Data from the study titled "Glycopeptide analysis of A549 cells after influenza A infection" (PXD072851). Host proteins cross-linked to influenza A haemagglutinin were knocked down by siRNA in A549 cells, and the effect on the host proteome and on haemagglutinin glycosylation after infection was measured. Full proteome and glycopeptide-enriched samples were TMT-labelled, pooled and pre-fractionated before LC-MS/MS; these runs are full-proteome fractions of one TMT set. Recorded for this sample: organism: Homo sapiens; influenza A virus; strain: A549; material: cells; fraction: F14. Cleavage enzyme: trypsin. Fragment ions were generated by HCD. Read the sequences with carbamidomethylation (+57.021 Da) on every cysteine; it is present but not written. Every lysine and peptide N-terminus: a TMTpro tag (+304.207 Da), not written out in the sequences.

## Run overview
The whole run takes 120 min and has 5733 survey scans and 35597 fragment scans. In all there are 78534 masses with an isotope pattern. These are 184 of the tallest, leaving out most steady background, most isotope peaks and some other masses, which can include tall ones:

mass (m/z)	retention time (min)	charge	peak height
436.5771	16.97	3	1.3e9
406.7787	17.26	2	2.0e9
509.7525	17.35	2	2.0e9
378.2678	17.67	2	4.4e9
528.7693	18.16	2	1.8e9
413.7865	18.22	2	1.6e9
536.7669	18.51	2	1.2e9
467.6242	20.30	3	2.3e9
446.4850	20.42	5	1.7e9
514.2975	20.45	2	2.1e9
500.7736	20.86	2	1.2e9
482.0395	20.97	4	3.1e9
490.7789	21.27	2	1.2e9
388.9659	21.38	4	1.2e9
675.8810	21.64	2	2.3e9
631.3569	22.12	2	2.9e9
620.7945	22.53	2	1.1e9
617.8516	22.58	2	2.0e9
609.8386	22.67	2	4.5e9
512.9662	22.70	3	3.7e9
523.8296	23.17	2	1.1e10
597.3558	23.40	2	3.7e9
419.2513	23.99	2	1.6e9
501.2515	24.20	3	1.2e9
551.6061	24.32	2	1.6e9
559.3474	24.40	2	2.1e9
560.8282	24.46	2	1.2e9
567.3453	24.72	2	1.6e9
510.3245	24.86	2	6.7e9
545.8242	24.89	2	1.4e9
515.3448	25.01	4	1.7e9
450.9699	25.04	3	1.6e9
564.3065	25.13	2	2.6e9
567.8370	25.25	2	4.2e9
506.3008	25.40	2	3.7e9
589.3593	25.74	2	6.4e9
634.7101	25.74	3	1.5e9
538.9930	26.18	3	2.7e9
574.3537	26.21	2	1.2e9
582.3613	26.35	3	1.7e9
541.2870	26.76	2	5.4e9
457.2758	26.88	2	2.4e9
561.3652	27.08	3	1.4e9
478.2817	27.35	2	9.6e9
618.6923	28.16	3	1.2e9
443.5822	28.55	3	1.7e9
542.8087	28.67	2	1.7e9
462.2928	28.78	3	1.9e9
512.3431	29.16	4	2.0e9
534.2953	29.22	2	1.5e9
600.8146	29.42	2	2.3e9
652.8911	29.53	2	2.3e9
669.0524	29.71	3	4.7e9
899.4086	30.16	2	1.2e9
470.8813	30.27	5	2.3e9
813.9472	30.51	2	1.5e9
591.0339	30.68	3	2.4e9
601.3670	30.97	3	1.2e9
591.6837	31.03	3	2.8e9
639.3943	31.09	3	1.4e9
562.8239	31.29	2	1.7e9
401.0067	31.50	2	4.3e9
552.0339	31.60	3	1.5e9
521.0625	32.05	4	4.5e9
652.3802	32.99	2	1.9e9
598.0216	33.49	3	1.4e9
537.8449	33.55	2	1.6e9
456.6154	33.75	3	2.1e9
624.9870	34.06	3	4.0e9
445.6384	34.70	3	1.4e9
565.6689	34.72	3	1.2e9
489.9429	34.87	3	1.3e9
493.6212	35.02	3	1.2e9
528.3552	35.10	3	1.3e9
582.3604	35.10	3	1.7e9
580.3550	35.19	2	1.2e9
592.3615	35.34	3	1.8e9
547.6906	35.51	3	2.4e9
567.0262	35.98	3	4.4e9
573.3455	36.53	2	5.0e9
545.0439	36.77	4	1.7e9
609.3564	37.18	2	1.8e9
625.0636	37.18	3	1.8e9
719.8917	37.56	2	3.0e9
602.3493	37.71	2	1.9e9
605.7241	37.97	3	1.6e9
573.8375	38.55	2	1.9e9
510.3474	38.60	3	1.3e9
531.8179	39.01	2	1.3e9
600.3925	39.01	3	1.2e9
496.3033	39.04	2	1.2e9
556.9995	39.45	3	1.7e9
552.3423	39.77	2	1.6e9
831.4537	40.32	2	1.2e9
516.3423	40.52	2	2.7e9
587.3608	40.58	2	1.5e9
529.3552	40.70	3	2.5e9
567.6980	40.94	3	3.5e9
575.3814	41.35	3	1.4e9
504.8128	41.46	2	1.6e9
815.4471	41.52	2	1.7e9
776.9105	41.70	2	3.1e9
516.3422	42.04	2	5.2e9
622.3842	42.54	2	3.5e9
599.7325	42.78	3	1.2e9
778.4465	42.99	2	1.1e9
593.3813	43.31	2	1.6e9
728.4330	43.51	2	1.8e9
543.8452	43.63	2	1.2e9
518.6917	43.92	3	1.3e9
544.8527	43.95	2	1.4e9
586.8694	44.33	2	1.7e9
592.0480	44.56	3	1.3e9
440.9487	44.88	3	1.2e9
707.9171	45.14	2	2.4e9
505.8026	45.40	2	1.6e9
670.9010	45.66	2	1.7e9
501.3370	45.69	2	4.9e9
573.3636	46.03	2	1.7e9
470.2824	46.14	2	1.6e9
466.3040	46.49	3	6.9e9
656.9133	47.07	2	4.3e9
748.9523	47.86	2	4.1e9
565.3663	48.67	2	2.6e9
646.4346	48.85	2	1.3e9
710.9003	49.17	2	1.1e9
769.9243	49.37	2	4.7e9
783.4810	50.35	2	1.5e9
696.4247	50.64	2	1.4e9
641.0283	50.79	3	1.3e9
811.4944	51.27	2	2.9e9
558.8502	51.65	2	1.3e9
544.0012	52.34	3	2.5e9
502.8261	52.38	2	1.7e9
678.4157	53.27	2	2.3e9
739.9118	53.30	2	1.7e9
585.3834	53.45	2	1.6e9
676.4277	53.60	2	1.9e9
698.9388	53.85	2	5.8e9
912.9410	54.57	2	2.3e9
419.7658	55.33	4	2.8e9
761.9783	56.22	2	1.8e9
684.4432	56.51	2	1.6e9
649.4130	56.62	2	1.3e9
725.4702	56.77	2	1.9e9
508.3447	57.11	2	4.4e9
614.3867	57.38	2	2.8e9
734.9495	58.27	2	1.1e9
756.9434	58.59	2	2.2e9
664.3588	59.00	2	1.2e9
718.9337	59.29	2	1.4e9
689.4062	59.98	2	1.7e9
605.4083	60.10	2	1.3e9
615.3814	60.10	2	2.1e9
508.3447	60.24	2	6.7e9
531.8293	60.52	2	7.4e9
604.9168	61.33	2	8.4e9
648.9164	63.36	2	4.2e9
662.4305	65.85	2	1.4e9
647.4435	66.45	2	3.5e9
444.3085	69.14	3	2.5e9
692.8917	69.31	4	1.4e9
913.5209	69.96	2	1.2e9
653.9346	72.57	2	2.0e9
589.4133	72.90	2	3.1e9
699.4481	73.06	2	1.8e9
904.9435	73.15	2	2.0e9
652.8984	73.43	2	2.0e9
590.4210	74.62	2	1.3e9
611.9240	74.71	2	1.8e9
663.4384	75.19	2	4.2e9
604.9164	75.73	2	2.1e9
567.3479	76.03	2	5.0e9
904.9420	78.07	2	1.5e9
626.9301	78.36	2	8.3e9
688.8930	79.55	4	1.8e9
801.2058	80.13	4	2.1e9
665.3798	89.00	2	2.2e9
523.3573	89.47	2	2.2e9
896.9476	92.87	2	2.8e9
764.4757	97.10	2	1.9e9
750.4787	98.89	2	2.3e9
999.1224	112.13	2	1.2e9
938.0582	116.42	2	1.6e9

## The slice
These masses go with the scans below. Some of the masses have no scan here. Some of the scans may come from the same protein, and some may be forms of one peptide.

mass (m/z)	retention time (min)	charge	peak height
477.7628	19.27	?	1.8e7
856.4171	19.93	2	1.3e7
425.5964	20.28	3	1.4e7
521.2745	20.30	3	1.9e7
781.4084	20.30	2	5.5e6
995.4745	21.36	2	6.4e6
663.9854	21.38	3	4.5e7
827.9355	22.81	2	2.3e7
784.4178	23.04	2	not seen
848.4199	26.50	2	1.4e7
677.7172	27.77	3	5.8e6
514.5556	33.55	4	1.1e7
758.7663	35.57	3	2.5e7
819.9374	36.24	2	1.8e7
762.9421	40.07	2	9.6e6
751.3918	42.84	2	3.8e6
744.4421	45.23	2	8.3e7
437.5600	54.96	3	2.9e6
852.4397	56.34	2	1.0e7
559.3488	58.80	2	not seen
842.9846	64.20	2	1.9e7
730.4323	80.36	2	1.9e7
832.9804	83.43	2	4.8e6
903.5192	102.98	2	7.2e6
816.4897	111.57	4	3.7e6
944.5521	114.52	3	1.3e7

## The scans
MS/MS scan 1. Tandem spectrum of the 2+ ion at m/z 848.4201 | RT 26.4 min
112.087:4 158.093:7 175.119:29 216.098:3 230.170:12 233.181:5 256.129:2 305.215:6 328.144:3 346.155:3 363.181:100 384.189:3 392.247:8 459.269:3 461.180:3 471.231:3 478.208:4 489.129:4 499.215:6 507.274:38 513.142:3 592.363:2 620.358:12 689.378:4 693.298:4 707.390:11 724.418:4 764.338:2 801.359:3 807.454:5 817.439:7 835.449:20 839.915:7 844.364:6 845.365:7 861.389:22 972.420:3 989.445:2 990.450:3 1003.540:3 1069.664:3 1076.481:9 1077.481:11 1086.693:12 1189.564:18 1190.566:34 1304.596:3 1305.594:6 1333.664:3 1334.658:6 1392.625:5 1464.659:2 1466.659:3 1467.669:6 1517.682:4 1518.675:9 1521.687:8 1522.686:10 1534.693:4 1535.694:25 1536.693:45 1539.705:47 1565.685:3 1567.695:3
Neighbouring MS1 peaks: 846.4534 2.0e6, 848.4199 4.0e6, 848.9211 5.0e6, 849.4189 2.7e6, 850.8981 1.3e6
Candidate: SDISQPASQDGMR
Confidence: very strong
Competing matches: none close
Protein: Formin-binding protein 4 (FNBP4, Q8N3X1)
Fragment assignments:
y1 175.12
y3 363.18
y4 478.21
y6 693.30
y7 764.34
y8 861.39
y9 989.45
y10 1076.48
y11 1189.56
y12 1304.60
b1 392.25
b2 507.27
b3 620.36
b4 707.39
b5 835.45
b7 1003.54
b10 1333.66
y1-NH3 158.09
y3-NH3 346.16
y4-NH3 461.18
y8-NH3 844.36
y9-NH3 972.42
b4-H2O 689.38
b5-H2O 817.44
a3 592.36
a5 807.45
int. SQ 216.10
int. PAS 256.13
int. SQPA 384.19
int. PASQD 499.22
R-NH3 immonium 112.09
whole tag 305.22
y8-NH3 13C 845.37
y9 13C 990.45
y10 13C 1077.48

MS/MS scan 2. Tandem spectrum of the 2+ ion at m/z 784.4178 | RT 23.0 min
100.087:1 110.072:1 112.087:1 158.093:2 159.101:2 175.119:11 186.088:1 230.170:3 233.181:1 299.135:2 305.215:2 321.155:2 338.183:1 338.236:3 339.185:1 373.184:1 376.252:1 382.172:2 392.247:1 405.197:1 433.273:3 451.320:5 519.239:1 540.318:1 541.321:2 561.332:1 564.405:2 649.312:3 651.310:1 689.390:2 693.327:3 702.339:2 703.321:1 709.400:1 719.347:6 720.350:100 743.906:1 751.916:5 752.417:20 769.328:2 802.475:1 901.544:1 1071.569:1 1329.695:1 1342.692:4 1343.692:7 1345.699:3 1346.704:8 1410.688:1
Candidate: QQQLVSGM(+15.99)AER picked at isotope +1
Confidence: strong
Competing matches: none close
Protein: Formin-binding protein 4 (FNBP4, Q8N3X1)
Fragment assignments:
y1 175.12
b1 433.27
b2 561.33
b3 689.39
b4 802.48
b5 901.54
y1-NH3 158.09
parent-CH4SO^2+ 751.92
R-NH3 immonium 112.09
whole tag 305.22
parent-CH4SO^2+ 13C 752.42

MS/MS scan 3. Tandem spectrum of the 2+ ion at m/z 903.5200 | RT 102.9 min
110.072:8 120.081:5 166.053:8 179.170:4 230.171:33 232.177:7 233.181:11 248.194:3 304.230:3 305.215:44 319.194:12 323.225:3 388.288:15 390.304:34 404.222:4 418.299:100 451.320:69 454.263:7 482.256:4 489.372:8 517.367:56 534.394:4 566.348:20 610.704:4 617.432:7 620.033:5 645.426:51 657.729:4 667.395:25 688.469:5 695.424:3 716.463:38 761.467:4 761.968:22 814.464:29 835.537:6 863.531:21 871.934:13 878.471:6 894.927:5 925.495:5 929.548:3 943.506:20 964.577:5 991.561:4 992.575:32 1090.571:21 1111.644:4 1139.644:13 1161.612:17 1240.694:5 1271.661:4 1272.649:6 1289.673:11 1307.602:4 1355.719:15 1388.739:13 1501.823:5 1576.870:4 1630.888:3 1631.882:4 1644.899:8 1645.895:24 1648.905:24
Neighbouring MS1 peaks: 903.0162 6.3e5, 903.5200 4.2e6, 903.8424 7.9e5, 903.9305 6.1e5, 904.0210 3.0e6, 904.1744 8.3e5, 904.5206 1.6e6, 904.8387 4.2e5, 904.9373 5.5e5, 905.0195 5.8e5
Candidate: LVQAFQ(+0.98)FTDK
Confidence: very strong
Competing matches: none close
Protein: Peroxiredoxin-1 (PRDX1, Q06830)
Fragment assignments:
y1 451.32
y2 566.35
y3 667.40
y4 814.46
y5 943.51
y6 1090.57
y7 1161.61
y8 1289.67
y9 1388.74
b1 418.30
b2 517.37
b3 645.43
b4 716.46
b5 863.53
b6 992.58
b7 1139.64
b8 1240.69
b9 1355.72
y5-H2O 925.50
y8-H2O 1271.66
y8-NH3 1272.65
a1 390.30
a2 489.37
a3 617.43
a4 688.47
a5 835.54
a6 964.58
a7 1111.64
F immonium 120.08
whole tag 305.22

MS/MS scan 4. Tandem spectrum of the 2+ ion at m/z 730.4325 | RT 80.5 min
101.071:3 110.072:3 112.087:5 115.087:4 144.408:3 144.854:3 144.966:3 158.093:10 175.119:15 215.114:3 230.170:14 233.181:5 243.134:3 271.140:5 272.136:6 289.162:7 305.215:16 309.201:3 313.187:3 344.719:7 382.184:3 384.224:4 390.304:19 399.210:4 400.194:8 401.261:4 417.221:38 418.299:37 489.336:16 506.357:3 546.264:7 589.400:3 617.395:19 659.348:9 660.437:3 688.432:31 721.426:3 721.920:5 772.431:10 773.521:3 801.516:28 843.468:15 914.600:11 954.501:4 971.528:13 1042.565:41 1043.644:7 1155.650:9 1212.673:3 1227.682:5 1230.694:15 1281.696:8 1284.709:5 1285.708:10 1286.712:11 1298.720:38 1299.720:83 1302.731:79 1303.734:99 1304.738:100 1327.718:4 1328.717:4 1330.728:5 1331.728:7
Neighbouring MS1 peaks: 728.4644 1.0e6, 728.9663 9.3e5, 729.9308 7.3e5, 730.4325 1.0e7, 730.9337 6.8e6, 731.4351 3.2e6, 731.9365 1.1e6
Candidate: LAQALLEQGGR
Confidence: very strong
Competing matches: none close
Protein: Ankyrin repeat and LEM domain-containing protein 2 (ANKLE2, Q86XL3)
Fragment assignments:
y1 175.12
y3 289.16
y4 417.22
y5 546.26
y6 659.35
y7 772.43
y8 843.47
y9 971.53
y10 1042.57
b1 418.30
b2 489.34
b3 617.40
b4 688.43
b5 801.52
b6 914.60
b7 1043.64
y1-NH3 158.09
y2-NH3 215.11
y3-NH3 272.14
y4-H2O 399.21
y4-NH3 400.19
y9-NH3 954.50
a1 390.30
a3 589.40
a4 660.44
a5 773.52
parent-H2O^2+ 721.43
parent-NH3^2+ 721.92
int. AQA 271.14
int. QAL 313.19
int. AQAL 384.22
Q immonium 101.07
R-NH3 immonium 112.09
whole tag 305.22

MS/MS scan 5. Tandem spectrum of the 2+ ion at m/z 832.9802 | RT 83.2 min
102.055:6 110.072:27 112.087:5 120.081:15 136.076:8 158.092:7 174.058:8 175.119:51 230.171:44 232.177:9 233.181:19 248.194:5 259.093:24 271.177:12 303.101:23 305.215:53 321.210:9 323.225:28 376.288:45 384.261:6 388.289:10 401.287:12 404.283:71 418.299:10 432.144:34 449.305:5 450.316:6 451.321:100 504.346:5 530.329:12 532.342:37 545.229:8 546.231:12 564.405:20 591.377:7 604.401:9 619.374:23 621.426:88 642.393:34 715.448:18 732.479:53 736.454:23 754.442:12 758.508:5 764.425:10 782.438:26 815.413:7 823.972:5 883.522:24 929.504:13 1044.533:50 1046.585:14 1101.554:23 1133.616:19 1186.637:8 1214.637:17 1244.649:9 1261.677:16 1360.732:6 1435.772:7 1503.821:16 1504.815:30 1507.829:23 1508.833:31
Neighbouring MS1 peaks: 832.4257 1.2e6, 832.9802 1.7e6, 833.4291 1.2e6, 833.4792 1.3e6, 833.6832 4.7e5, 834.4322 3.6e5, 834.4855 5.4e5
Candidate: VQSYFDGIK
Confidence: very strong
Competing matches: none close
Protein: Presenilin-associated rhomboid-like protein, mitochondrial (PARL, Q9H300)
Fragment assignments:
y1 451.32
y2 564.41
y3 621.43
y4 736.45
y5 883.52
y6 1046.59
y7 1133.62
y8 1261.68
b1 404.28
b2 532.34
b3 619.37
b4 782.44
b5 929.50
b6 1044.53
b7 1101.55
b8 1214.64
y3-NH3 604.40
y8-NH3 1244.65
b4-H2O 764.43
a1 376.29
a2 504.35
a3 591.38
a4 754.44
a8 1186.64
parent-H2O^2+ 823.97
F immonium 120.08
Y immonium 136.08
whole tag 305.22

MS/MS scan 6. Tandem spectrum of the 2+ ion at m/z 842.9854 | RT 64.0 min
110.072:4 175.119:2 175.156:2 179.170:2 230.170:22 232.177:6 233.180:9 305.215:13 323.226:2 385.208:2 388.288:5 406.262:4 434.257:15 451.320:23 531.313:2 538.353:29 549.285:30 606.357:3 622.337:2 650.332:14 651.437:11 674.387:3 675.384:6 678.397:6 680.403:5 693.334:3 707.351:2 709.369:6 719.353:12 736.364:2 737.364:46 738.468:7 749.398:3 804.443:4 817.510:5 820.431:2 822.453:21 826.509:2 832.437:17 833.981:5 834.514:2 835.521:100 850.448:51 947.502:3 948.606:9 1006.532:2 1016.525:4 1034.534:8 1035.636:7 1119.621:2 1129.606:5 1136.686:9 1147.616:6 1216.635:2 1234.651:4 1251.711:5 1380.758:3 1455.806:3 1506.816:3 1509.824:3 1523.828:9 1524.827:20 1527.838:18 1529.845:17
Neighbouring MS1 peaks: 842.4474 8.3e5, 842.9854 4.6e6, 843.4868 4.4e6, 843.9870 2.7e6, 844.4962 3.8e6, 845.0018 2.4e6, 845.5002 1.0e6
Candidate: EDTSLPSLSK
Confidence: very strong
Competing matches: none close
Protein: Rho GTPase-activating protein 35 (ARHGAP35, Q9NRY4)
Fragment assignments:
y1 451.32
y2 538.35
y3 651.44
y4 738.47
y5 835.52
y6 948.61
y7 1035.64
y8 1136.69
y9 1251.71
b1 434.26
b2 549.29
b3 650.33
b4 737.36
b5 850.45
b6 947.50
b7 1034.53
b8 1147.62
b9 1234.65
y5-H2O 817.51
b4-H2O 719.35
b5-H2O 832.44
b7-H2O 1016.53
b8-H2O 1129.61
b9-H2O 1216.64
a1 406.26
a3 622.34
a4 709.37
a5 822.45
a7 1006.53
a8 1119.62
parent-H2O^2+ 833.98
int. SLPS 385.21
whole tag 305.22

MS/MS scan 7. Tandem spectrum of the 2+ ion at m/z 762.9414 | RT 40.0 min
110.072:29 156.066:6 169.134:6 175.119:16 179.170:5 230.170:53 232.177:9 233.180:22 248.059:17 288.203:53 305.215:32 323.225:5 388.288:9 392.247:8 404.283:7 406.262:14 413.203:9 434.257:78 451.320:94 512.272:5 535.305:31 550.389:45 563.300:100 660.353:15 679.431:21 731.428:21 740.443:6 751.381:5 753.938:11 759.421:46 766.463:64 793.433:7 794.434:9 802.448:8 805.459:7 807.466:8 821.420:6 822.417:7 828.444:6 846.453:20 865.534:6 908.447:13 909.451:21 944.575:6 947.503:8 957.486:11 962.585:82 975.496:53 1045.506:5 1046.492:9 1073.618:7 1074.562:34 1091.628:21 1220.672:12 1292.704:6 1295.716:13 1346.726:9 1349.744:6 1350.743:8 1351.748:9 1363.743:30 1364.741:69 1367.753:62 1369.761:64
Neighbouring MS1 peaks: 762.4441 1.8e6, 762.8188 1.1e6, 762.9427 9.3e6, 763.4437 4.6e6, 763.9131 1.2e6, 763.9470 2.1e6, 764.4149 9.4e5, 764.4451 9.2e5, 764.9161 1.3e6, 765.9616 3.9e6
Candidate: EEPVSEVK
Confidence: very strong
Competing matches: none close
Protein: Formin-binding protein 4 (FNBP4, Q8N3X1)
Fragment assignments:
y1 451.32
y2 550.39
y3 679.43
y4 766.46
y5 865.53
y6 962.59
y7 1091.63
b1 434.26
b2 563.30
b3 660.35
b4 759.42
b5 846.45
b6 975.50
b7 1074.56
y6-H2O 944.58
y7-H2O 1073.62
b5-H2O 828.44
b6-H2O 957.49
a1 406.26
a2 535.31
a4 731.43
a6 947.50
parent-H2O^2+ 753.94
int. EPVS 413.20
int. PVSEV 512.27
whole tag 305.22

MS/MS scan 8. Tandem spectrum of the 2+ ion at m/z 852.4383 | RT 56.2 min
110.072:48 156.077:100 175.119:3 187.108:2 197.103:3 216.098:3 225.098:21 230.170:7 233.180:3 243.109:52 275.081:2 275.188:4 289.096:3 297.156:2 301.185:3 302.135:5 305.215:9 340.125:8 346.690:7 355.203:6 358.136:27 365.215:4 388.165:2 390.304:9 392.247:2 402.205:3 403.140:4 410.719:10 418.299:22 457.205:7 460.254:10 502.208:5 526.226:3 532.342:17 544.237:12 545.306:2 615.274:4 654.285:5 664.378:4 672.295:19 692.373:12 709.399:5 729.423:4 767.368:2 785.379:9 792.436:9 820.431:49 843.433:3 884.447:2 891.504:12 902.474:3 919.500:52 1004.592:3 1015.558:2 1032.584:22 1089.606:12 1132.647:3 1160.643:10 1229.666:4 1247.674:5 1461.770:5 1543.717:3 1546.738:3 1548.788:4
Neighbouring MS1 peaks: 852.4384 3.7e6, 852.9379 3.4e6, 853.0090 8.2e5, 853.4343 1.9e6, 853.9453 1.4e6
Candidate: LNCQVIGASVDSH
Confidence: very strong
Competing matches: none close
Protein: Peroxiredoxin-1 (PRDX1, Q06830)
Fragment assignments:
y1 156.08
y2 243.11
y3 358.14
y4 457.21
y5 544.24
y6 615.27
y7 672.30
y8 785.38
y9 884.45
b1 418.30
b2 532.34
b3 692.37
b4 820.43
b5 919.50
b6 1032.58
b7 1089.61
b8 1160.64
b9 1247.67
b11 1461.77
y2-H2O 225.10
y3-H2O 340.13
y5-H2O 526.23
y7-H2O 654.29
y8-H2O 767.37
b5-NH3 902.47
b6-NH3 1015.56
b9-H2O 1229.67
a1 390.30
a3 664.38
a4 792.44
a5 891.50
a6 1004.59
a8 1132.65
parent-H2O^2+ 843.43
int. SV 187.11
int. GAS 216.10
int. NC 275.08
int. CQ 289.10
int. SVD 302.14
int. CQV 388.17
int. NCQ 403.14
int. NCQV 502.21
H immonium 110.07
whole tag 305.22

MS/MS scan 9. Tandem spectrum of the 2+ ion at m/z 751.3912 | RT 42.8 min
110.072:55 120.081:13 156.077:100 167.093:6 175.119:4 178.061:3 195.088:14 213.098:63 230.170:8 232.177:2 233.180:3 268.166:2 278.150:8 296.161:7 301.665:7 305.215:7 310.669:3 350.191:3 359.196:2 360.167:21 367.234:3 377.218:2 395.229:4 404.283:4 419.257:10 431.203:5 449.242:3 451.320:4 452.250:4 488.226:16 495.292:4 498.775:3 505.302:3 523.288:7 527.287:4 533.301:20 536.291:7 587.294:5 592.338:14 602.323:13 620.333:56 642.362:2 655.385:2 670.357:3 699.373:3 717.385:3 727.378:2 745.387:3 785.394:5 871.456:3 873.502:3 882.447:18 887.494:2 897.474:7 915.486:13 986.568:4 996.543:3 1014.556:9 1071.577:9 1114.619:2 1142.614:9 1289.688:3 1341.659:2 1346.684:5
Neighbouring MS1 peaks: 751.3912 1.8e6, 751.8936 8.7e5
Candidate: NNSPPTVGAFGH
Confidence: very strong
Competing matches: none close
Protein: Ankyrin repeat and LEM domain-containing protein 2 (ANKLE2, Q86XL3)
Fragment assignments:
y1 156.08
y2 213.10
y3 360.17
y4 431.20
y5 488.23
y6 587.29
y8 785.39
y9 882.45
b1 419.26
b2 533.30
b3 620.33
b4 717.39
b6 915.49
b7 1014.56
b8 1071.58
b9 1142.61
b10 1289.69
y2-H2O 195.09
b3-H2O 602.32
b4-H2O 699.37
b6-H2O 897.47
b7-H2O 996.54
a2 505.30
a3 592.34
a6 887.49
a9 1114.62
int. PPT-H2O 278.15
int. PPT 296.16
int. PPTV 395.23
int. PPTVG 452.25
int. PPTVGA 523.29
H immonium 110.07
F immonium 120.08
whole tag 305.22

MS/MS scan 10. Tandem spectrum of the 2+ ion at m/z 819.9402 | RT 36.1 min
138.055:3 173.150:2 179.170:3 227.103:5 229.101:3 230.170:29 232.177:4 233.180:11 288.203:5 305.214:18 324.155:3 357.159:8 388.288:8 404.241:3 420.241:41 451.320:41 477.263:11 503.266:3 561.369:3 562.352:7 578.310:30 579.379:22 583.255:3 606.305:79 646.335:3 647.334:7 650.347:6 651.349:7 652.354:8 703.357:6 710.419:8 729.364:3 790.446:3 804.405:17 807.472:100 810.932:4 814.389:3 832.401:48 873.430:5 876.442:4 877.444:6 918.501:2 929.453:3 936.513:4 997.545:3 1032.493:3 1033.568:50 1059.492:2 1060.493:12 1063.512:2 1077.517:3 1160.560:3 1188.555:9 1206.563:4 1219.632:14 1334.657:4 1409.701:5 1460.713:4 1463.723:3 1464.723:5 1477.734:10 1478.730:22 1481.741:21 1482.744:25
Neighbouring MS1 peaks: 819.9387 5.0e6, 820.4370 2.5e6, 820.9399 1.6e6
Candidate: DGEPEPMQK
Confidence: very strong
Competing matches: none close
Protein: Retinoblastoma-binding protein 5 (RBBP5, Q15291)
Fragment assignments:
y1 451.32
y2 579.38
y3 710.42
y4 807.47
y4^2+ 404.24
y5 936.51
y6 1033.57
y8 1219.63
b1 420.24
b2 477.26
b3 606.31
b4 703.36
b5 832.40
b6 929.45
b7 1060.49
b8 1188.56
y2-H2O 561.37
y2-NH3 562.35
y4-NH3 790.45
y5-H2O 918.50
b5-H2O 814.39
a3 578.31
a5 804.41
a7 1032.49
a8 1160.56
parent-H2O^2+ 810.93
int. EP 227.10
int. PM 229.10
int. PEP 324.16
int. PMQ 357.16
int. PEPMQ 583.26
whole tag 305.21

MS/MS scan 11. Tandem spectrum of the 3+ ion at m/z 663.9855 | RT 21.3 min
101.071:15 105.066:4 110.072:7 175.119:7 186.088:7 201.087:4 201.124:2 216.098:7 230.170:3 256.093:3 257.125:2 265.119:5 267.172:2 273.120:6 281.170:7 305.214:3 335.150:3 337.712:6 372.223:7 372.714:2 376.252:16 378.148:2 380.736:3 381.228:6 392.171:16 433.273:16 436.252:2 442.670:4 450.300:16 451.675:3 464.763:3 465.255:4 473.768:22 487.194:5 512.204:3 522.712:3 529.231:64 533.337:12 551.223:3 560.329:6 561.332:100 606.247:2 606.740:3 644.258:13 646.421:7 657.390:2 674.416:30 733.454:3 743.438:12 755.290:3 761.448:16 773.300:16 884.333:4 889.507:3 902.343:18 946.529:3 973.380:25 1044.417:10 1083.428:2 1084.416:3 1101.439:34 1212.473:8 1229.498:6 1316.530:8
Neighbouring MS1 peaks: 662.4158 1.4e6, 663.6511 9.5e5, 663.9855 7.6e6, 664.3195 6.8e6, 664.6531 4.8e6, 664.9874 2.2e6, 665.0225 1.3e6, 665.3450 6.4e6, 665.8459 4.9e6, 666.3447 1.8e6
Candidate: AGQLSQGAAEEDHGCR
Confidence: very strong
Competing matches: none close
Protein: C-type mannose receptor 2 (MRC2, Q9UBG0)
Fragment assignments:
y1 175.12
y2 335.15
y3 392.17
y4 529.23
y4^2+ 265.12
y5 644.26
y6 773.30
y7 902.34
y7^2+ 451.68
y8 973.38
y8^2+ 487.19
y9 1044.42
y9^2+ 522.71
y10 1101.44
y10^2+ 551.22
y11 1229.50
y12 1316.53
b1 376.25
b2 433.27
b3 561.33
b4 674.42
b5 761.45
b6 889.51
b7 946.53
y4-NH3 512.20
y6-H2O 755.29
y6-H2O^2+ 378.15
y7-H2O 884.33
y7-H2O^2+ 442.67
y10-H2O 1083.43
y10-NH3 1084.42
y11-NH3 1212.47
y11-H2O^2+ 606.25
y11-NH3^2+ 606.74
b4-NH3 657.39
b5-H2O 743.44
a3 533.34
a4 646.42
a5 733.45
int. GQ 186.09
int. AE 201.09
int. LS 201.12
int. SQ 216.10
int. QGA 257.13
int. SQG 273.12
Q immonium 101.07
H immonium 110.07
whole tag 305.21

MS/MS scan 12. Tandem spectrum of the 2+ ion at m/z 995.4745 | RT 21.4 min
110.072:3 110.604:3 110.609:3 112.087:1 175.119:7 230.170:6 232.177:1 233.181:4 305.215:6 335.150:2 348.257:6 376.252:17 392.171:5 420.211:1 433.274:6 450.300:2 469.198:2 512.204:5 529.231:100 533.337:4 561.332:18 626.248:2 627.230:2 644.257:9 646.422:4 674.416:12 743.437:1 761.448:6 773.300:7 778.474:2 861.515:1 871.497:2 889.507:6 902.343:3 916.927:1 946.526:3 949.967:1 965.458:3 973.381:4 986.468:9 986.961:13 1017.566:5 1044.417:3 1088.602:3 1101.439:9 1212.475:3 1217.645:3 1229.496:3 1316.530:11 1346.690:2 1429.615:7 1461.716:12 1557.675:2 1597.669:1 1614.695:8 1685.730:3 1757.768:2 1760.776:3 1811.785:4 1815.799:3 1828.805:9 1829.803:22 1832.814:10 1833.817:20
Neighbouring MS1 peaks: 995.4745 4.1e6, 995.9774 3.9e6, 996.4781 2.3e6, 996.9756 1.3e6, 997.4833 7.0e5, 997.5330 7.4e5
The same neutral mass as scan 11, in a different charge state and at about the same time. The peaks in common include scan 11's y5, y6, y7, y8, y9, y10, y11 and y12.
Candidate: AGQLSQGAAEEDHGCR
Confidence: very strong
Competing matches: none close
Protein: C-type mannose receptor 2 (MRC2, Q9UBG0)
Fragment assignments:
y1 175.12
y2 335.15
y3 392.17
y4 529.23
y5 644.26
y6 773.30
y7 902.34
y8 973.38
y9 1044.42
y10 1101.44
y11 1229.50
y12 1316.53
y13 1429.62
y14 1557.68
y15 1614.70
b1 376.25
b2 433.27
b3 561.33
b4 674.42
b5 761.45
b6 889.51
b7 946.53
b8 1017.57
b9 1088.60
b10 1217.65
b11 1346.69
b12 1461.72
y4-NH3 512.20
y5-H2O 626.25
y5-NH3 627.23
y11-NH3 1212.48
y15-NH3 1597.67
b5-H2O 743.44
b6-H2O 871.50
a1 348.26
a3 533.34
a4 646.42
a6 861.52
parent-H2O^2+ 986.47
parent-NH3^2+ 986.96
H immonium 110.07
R-NH3 immonium 112.09
whole tag 305.22

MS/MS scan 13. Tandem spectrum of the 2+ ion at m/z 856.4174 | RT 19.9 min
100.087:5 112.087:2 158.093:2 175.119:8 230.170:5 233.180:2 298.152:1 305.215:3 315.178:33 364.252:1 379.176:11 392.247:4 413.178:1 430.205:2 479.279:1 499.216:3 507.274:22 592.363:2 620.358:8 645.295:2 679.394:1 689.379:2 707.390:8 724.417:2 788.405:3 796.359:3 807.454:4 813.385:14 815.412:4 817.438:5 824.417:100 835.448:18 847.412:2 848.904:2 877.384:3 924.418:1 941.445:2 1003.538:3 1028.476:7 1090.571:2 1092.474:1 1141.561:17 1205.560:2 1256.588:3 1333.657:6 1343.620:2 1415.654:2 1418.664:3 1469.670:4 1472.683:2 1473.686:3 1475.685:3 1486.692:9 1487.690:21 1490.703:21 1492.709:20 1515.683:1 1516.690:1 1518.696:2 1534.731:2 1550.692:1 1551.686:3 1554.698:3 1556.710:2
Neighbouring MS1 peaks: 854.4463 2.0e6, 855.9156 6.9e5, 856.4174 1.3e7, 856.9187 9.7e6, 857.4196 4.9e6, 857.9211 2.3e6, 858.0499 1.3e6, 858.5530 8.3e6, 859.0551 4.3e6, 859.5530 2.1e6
Compared with scan 1, this peptide measures about 15.99 Da heavier. Recurring here: scan 1's b1, b2, b3, b4, b5, b7, b10 and y1. Moved by the same mass: that scan's y3 to 379.18, y8 to 877.38, y10 to 1092.47, y11 to 1205.56.
Candidate: SDISQPASQDGM(+15.99)R
Confidence: very strong
Competing matches: none close
Protein: Formin-binding protein 4 (FNBP4, Q8N3X1)
Fragment assignments:
y1 175.12
y3 379.18
y8 877.38
y10 1092.47
y11 1205.56
b1 392.25
b2 507.27
b3 620.36
b4 707.39
b5 835.45
b7 1003.54
b8 1090.57
b10 1333.66
y1-NH3 158.09
y3-CH4SO 315.18
y4-CH4SO 430.21
y6-CH4SO 645.30
y8-CH4SO 813.39
y9-CH4SO 941.45
y10-CH4SO 1028.48
y11-CH4SO 1141.56
y12-CH4SO 1256.59
b4-H2O 689.38
b5-H2O 817.44
a1 364.25
a2 479.28
a3 592.36
a4 679.39
a5 807.45
parent-CH4SO^2+ 824.42
parent-H2O^2+ 847.41
int. PASQD 499.22
R-NH3 immonium 112.09
whole tag 305.22

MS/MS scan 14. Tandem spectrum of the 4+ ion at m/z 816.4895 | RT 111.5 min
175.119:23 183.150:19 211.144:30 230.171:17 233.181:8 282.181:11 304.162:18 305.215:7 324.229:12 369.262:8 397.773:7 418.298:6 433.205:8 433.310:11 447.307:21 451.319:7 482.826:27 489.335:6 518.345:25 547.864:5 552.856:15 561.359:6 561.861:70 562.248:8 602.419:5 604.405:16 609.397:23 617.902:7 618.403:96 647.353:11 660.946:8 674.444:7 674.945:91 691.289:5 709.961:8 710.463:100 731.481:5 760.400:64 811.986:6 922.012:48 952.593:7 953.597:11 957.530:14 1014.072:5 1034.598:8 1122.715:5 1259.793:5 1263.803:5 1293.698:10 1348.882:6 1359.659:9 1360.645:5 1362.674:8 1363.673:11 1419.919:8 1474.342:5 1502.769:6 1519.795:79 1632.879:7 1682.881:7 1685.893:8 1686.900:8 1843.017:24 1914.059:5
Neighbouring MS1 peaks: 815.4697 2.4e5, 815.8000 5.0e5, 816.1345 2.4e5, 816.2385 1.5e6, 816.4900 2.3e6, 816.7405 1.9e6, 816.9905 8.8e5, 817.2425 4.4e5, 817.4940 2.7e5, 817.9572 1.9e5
Candidate: KGVAASLLAPLLPEGIKEEEER picked at isotope +1
Confidence: very strong
Competing matches: none close
Protein: Formin-binding protein 4 (FNBP4, Q8N3X1)
Fragment assignments:
y1 175.12
y2 304.16
y3 433.21
y4 562.25
y5 691.29
y8 1293.70
y8^2+ 647.35
y10 1519.80
y10^2+ 760.40
y11 1632.88
y13 1843.02
y13^2+ 922.01
y14 1914.06
y14^2+ 957.53
y15^2+ 1014.07
b1^2+ 369.26
b2^2+ 397.77
b3^2+ 447.31
b4^2+ 482.83
b5^2+ 518.35
b6 1122.72
b6^2+ 561.86
b7^2+ 618.40
b8 1348.88
b8^2+ 674.95
b9 1419.92
b9^2+ 710.46
y10-NH3 1502.77
b6-H2O^2+ 552.86
b7-H2O^2+ 609.40
parent-NH3^4+ 811.99
int. PL-CO 183.15
int. PL 211.14
int. LAP 282.18
int. PLL 324.23
whole tag 305.22

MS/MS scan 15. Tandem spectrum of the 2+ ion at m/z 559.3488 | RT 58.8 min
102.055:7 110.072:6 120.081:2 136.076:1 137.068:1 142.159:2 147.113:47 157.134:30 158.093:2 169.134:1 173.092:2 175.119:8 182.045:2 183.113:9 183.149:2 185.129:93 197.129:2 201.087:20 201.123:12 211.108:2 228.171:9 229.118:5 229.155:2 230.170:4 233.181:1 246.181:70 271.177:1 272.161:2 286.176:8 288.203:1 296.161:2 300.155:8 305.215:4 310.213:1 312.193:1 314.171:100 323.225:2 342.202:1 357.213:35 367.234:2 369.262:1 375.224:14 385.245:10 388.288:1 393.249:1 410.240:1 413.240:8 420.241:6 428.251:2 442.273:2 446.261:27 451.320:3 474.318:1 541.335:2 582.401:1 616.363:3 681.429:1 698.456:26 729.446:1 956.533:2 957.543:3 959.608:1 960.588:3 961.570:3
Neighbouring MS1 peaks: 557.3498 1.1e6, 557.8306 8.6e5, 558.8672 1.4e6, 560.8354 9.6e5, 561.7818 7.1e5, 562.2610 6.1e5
Candidate: DPVLTLR
Confidence: strong
Competing matches: none close
Protein: Ankyrin repeat and LEM domain-containing protein 2 (ANKLE2, Q86XL3)
Fragment assignments:
y1 175.12
y2 288.20
y6 698.46
b1 420.24
b3 616.36
b4 729.45
y1-NH3 158.09
y2-NH3 271.18
y6-NH3 681.43
whole tag 305.22

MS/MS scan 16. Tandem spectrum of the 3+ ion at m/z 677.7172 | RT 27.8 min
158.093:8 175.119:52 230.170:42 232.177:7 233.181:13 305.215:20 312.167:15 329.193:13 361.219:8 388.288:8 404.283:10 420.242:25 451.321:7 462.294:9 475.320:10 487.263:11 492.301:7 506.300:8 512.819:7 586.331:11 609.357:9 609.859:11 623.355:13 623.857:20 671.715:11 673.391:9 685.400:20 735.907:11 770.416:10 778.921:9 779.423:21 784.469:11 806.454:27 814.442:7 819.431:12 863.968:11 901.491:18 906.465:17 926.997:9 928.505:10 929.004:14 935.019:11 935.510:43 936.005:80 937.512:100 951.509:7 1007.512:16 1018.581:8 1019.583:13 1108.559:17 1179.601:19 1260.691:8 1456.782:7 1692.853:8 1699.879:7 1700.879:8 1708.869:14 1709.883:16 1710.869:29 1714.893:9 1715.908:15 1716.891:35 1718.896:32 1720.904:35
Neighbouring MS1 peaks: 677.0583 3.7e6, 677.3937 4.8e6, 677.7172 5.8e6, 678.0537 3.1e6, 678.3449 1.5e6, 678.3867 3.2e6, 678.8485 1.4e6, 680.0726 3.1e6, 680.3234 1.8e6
Candidate: DKATTSGSNSISVR
Confidence: very strong
Competing matches: none close
Protein: Ankyrin repeat and LEM domain-containing protein 2 (ANKLE2, Q86XL3)
Fragment assignments:
y1 175.12
y3 361.22
y8 819.43
y9 906.47
y10 1007.51
y11 1108.56
y12 1179.60
y13^2+ 806.45
b1 420.24
b3^2+ 462.29
b4^2+ 512.82
b9^2+ 735.91
b10^2+ 779.42
y1-NH3 158.09
b10-H2O^2+ 770.42
parent-H2O^3+ 671.72
whole tag 305.22

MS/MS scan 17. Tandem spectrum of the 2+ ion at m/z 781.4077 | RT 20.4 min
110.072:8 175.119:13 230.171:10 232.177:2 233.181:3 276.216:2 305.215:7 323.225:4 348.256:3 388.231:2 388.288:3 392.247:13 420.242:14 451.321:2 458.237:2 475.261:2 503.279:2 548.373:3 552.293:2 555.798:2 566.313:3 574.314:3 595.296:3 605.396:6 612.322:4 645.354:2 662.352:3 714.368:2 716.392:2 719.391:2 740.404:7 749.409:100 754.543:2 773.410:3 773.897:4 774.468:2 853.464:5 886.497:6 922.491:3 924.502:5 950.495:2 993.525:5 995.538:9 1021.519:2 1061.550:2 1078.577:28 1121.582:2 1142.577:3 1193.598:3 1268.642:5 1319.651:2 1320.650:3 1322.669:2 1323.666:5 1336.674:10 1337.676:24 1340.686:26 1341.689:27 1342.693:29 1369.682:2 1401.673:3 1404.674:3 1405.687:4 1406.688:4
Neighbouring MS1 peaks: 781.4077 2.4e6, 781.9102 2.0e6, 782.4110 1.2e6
Candidate: DM(+15.99)AAAGLHSNVR
Confidence: very strong
Competing matches: none close
Protein: Anaphase-promoting complex subunit 7 (ANAPC7, Q9UJX3)
Fragment assignments:
y1 175.12
y3 388.23
y4 475.26
y5 612.32
y8 853.46
y9 924.50
y10 995.54
y11 1142.58
b1 420.24
b7 950.50
y4-NH3 458.24
y5-NH3 595.30
y11-CH4SO 1078.58
b2-CH4SO 503.28
b3-CH4SO 574.31
b4-CH4SO 645.35
b5-CH4SO 716.39
b6-CH4SO 773.41
b7-CH4SO 886.50
b11-H2O 1369.68
a1 392.25
parent-CH4SO^2+ 749.41
H immonium 110.07
whole tag 305.22

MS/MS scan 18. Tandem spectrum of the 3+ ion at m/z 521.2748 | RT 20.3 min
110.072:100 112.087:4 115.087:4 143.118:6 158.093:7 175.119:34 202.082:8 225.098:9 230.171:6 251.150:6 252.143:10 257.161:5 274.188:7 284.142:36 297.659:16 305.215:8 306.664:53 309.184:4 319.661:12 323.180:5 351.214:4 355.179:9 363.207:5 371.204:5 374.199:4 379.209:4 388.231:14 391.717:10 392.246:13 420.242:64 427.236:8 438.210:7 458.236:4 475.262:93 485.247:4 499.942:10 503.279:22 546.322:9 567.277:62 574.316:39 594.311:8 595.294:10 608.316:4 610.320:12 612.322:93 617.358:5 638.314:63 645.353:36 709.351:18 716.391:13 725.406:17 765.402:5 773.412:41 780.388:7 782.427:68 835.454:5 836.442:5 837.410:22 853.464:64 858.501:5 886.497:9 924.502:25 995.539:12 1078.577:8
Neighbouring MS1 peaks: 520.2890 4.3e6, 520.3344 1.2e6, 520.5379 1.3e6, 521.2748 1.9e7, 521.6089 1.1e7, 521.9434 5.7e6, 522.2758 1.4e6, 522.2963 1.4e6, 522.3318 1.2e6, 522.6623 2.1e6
The same neutral mass as scan 17, in a different charge state and at about the same time. Shared peaks include scan 17's b1, y1, y3, y4, y5, y8, y9 and y10.
Candidate: DM(+15.99)AAAGLHSNVR
Confidence: very strong
Competing matches: none close
Protein: Anaphase-promoting complex subunit 7 (ANAPC7, Q9UJX3)
Fragment assignments:
y1 175.12
y2 274.19
y3 388.23
y4 475.26
y5 612.32
y5^2+ 306.66
y6 725.41
y6^2+ 363.21
y7 782.43
y7^2+ 391.72
y8 853.46
y8^2+ 427.24
y9 924.50
y10 995.54
b1 420.24
b2 567.28
b3 638.31
b4 709.35
b5 780.39
b6 837.41
y1-NH3 158.09
y2-NH3 257.16
y3-NH3 371.20
y4-NH3 458.24
y5-H2O 594.31
y5-NH3 595.29
y5-H2O^2+ 297.66
y7-NH3 765.40
y8-H2O 835.45
y8-NH3 836.44
y11-CH4SO 1078.58
b2-CH4SO 503.28
b3-CH4SO 574.32
b4-CH4SO 645.35
b5-CH4SO 716.39
b6-CH4SO 773.41
b7-CH4SO 886.50
a1 392.25
a3 610.32
parent-CH4SO^3+ 499.94
int. SN 202.08
int. HS 225.10
int. LH 251.15
int. AGLH 379.21
int. HSNV 438.21
H immonium 110.07
R-NH3 immonium 112.09
whole tag 305.22

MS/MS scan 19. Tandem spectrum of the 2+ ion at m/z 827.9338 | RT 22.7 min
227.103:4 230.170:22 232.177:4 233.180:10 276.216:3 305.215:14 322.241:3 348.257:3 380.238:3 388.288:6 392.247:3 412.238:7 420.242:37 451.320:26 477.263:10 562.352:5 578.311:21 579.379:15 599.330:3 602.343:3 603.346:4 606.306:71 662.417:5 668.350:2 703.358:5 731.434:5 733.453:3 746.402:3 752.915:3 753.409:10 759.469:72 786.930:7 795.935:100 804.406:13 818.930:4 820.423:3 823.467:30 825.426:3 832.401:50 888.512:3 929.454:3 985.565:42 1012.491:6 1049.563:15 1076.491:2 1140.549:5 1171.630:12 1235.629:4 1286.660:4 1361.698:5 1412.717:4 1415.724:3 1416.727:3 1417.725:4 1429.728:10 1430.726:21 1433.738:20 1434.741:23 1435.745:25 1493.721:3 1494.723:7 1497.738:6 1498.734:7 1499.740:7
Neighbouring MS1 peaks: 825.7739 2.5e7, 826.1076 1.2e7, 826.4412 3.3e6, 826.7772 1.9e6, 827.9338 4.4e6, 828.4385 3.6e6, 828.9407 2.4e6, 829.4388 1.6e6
Compared with scan 10, this peptide measures about 15.99 Da heavier. Shared peaks include scan 10's b1, b2, b3, b4, b5, b6, y1 and y2. Moved by the same mass, divided by the ion's charge: scan 10's b7 to 1076.49, y4 to 823.47, y4^2+ to 412.24, y6 to 1049.56, y8 to 1235.63.
Candidate: DGEPEPM(+15.99)QK
Confidence: very strong
Competing matches: none close
Protein: Retinoblastoma-binding protein 5 (RBBP5, Q15291)
Fragment assignments:
y1 451.32
y2 579.38
y4 823.47
y4^2+ 412.24
y6 1049.56
y8 1235.63
b1 420.24
b2 477.26
b3 606.31
b4 703.36
b5 832.40
b6 929.45
b7 1076.49
y2-NH3 562.35
y3-CH4SO 662.42
y4-CH4SO 759.47
y4-CH4SO^2+ 380.24
y5-CH4SO 888.51
y6-CH4SO 985.57
y8-CH4SO 1171.63
b7-CH4SO 1012.49
b8-CH4SO 1140.55
a1 392.25
a3 578.31
a5 804.41
parent-CH4SO^2+ 795.94
parent-H2O^2+ 818.93
whole tag 305.22

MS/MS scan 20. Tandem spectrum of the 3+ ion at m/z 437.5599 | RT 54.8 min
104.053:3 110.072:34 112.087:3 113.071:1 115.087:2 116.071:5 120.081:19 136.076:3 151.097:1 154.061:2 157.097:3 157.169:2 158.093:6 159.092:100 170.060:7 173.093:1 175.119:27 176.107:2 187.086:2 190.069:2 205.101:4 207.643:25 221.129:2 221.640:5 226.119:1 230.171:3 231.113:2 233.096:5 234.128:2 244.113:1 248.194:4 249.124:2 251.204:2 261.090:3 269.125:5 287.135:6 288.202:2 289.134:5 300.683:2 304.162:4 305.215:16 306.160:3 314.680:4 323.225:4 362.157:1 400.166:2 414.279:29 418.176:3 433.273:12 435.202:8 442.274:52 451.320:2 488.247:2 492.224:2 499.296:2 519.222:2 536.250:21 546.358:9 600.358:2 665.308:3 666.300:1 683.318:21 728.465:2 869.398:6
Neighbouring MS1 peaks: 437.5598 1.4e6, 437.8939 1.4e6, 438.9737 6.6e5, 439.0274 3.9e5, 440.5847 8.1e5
Candidate: HWFTMER
Confidence: very strong
Competing matches: none close
Protein: V-type proton ATPase subunit S1 (ATP6AP1, Q15904)
Fragment assignments:
y1 175.12
y2 304.16
y3 435.20
y4 536.25
y5 683.32
y6 869.40
b1 442.27
b1^2+ 221.64
b2^2+ 314.68
y1-NH3 158.09
y2-NH3 287.14
y3-NH3 418.18
y4-NH3 519.22
y5-H2O 665.31
a1 414.28
a2 600.36
int. TM-CO 205.10
int. FT-CO 221.13
int. FT-H2O 231.11
int. TM 233.10
int. FT 249.12
int. ME 261.09
M immonium 104.05
H immonium 110.07
R-NH3 immonium 112.09
F immonium 120.08
W immonium 159.09
whole tag 305.22

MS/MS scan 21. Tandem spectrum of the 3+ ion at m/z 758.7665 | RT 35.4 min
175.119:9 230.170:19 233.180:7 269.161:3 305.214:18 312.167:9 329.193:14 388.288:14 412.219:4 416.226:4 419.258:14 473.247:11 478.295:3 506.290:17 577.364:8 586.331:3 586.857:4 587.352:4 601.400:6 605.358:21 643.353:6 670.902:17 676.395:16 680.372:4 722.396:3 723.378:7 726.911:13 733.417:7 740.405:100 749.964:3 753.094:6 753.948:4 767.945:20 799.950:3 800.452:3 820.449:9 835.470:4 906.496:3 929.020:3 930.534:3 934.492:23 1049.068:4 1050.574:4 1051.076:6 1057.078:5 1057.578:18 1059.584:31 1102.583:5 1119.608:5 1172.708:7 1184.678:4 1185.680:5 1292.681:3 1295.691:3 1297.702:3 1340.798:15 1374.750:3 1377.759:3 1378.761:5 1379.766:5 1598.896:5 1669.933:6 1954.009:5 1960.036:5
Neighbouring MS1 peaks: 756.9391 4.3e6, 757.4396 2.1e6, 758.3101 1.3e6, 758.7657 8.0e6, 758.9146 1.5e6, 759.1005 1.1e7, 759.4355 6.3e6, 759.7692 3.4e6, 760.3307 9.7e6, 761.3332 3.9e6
Candidate: NSVAGSNPAKPGLGSPGR
Confidence: very strong
Competing matches: none close
Protein: Ankyrin repeat and LEM domain-containing protein 2 (ANKLE2, Q86XL3)
Fragment assignments:
y1 175.12
y3 329.19
y4 416.23
y5 473.25
y6 586.33
y7 643.35
y8 740.41
y9 1172.71
y9^2+ 586.86
y11 1340.80
y11^2+ 670.90
y14 1598.90
y14^2+ 799.95
y15 1669.93
y15^2+ 835.47
b1 419.26
b2 506.29
b3 605.36
b4 676.40
b5 733.42
b6 820.45
b7 934.49
b9 1102.58
b10^2+ 767.95
y3-NH3 312.17
y8-H2O 722.40
y8-NH3 723.38
b3-H2O 587.35
a2 478.30
a3 577.36
a7 906.50
parent-NH3^3+ 753.09
int. PGLGS 412.22
int. PAK 601.40
whole tag 305.21
y14^2+ 13C 800.45

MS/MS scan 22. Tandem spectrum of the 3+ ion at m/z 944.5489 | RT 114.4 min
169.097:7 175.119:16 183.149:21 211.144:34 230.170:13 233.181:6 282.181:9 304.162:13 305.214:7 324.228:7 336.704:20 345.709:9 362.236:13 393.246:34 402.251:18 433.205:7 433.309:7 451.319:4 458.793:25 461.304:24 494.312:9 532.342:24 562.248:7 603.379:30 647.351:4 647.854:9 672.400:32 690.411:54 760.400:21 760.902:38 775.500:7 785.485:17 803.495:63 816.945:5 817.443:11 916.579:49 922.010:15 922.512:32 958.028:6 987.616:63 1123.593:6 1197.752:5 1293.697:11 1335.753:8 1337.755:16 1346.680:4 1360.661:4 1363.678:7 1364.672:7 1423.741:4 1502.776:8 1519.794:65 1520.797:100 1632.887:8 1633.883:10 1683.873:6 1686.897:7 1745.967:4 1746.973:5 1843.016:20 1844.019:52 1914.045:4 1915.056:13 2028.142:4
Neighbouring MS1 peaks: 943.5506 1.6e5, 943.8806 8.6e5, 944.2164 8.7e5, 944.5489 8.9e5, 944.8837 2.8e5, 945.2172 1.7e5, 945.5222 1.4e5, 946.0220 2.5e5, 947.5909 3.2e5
Candidate: GVAASLLAPLLPEGIKEEEER picked at isotope +2
Confidence: very strong
Competing matches: none close
Protein: Formin-binding protein 4 (FNBP4, Q8N3X1)
Fragment assignments:
y1 175.12
y2 304.16
y3 433.21
y4 562.25
y6 1123.59
y8 1293.70
y8^2+ 647.35
y10 1519.79
y10^2+ 760.40
y11 1632.89
y11^2+ 816.95
y12 1745.97
y13 1843.02
y13^2+ 922.01
y14 1914.05
b1 362.24
b2 461.30
b3 532.34
b4 603.38
b5 690.41
b6 803.50
b7 916.58
b8 987.62
b10 1197.75
y10-NH3 1502.78
b5-H2O 672.40
b6-H2O 785.49
a2 433.31
a6 775.50
int. AP 169.10
int. PL-CO 183.15
int. PL 211.14
int. LAP 282.18
int. PLL 324.23
whole tag 305.21
y8^2+ 13C 647.85
y10^2+ 13C 760.90
y11^2+ 13C 817.44
y13^2+ 13C 922.51
y10 13C 1520.80
y11 13C 1633.88
y12 13C 1746.97
y13 13C 1844.02
y14 13C 1915.06

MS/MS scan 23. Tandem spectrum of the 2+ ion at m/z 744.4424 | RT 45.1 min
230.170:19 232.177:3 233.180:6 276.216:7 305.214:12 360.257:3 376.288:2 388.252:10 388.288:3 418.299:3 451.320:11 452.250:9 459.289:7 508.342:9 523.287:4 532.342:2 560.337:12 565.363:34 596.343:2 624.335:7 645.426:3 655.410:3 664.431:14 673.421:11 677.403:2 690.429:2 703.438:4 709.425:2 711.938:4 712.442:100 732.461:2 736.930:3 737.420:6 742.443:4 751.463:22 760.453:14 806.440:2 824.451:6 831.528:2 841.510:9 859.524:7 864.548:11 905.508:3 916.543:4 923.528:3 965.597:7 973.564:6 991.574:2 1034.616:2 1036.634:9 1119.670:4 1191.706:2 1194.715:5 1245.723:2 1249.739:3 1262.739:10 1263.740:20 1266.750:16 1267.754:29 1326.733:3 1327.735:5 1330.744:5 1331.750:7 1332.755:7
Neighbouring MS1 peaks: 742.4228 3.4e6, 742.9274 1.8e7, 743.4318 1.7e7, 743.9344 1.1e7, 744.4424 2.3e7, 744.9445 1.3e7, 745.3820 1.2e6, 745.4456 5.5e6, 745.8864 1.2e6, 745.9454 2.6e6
Candidate: M(+15.99)ATLSVGGK
Confidence: very strong
Competing matches: none close
Protein: Large ribosomal subunit protein uL3m (MRPL3, P09001)
Fragment assignments:
y1 451.32
y2 508.34
y3 565.36
y4 664.43
y5 751.46
y6 864.55
y7 965.60
y8 1036.63
b1 452.25
b2 523.29
b3 624.34
b4 737.42
b5 824.45
b6 923.53
b2-CH4SO 459.29
b3-CH4SO 560.34
b4-CH4SO 673.42
b5-CH4SO 760.45
b5-H2O 806.44
b6-CH4SO 859.52
b6-H2O 905.51
b7-CH4SO 916.54
b8-CH4SO 973.56
a3 596.34
a4 709.43
parent-CH4SO^2+ 712.44
whole tag 305.21

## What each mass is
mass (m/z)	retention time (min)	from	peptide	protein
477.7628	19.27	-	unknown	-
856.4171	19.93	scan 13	SDISQPASQDGM(+15.99)R	FNBP4
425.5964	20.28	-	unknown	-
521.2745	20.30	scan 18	DM(+15.99)AAAGLHSNVR	ANAPC7
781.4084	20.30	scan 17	DM(+15.99)AAAGLHSNVR	ANAPC7
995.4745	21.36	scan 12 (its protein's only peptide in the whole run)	AGQLSQGAAEEDHGCR	MRC2 (rests on one peptide)
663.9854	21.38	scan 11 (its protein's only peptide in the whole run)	AGQLSQGAAEEDHGCR	MRC2 (rests on one peptide)
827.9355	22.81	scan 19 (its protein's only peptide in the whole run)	DGEPEPM(+15.99)QK	RBBP5 (rests on one peptide)
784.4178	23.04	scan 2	QQQLVSGM(+15.99)AER picked at isotope +1	FNBP4
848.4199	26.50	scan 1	SDISQPASQDGMR	FNBP4
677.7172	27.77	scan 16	DKATTSGSNSISVR	ANKLE2
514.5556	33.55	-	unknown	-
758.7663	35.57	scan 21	NSVAGSNPAKPGLGSPGR	ANKLE2
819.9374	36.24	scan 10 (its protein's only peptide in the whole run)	DGEPEPMQK	RBBP5 (rests on one peptide)
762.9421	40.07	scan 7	EEPVSEVK	FNBP4
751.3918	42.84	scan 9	NNSPPTVGAFGH	ANKLE2
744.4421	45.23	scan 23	M(+15.99)ATLSVGGK	MRPL3
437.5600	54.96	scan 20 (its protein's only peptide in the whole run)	HWFTMER	ATP6AP1 (rests on one peptide)
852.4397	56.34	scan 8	LNCQVIGASVDSH	PRDX1
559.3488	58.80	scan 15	DPVLTLR	ANKLE2
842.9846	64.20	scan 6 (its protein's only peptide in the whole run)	EDTSLPSLSK	ARHGAP35 (rests on one peptide)
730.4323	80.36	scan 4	LAQALLEQGGR	ANKLE2
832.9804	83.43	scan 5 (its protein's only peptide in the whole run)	VQSYFDGIK	PARL (rests on one peptide)
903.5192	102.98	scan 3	LVQAFQ(+0.98)FTDK	PRDX1
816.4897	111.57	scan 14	KGVAASLLAPLLPEGIKEEEER picked at isotope +1	FNBP4
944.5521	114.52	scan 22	GVAASLLAPLLPEGIKEEEER picked at isotope +2	FNBP4

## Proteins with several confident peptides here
- Scans 1, 2, 7, 13, 14 and 22: 5 peptides of Formin-binding protein 4 (FNBP4, Q8N3X1). These scans cover residues 319-340, 349-356, 435-447 and 983-993 of its 1017 residues.
- Scans 3 and 8: 2 peptides of Peroxiredoxin-1 (PRDX1, Q06830). These scans cover residues 69-81 and 159-168 of its 199 residues.
- Scans 4, 9, 15, 16 and 21: 5 peptides of Ankyrin repeat and LEM domain-containing protein 2 (ANKLE2, Q86XL3). These scans cover residues 106-116, 515-521, 625-638, 660-671 and 900-917 of its 938 residues.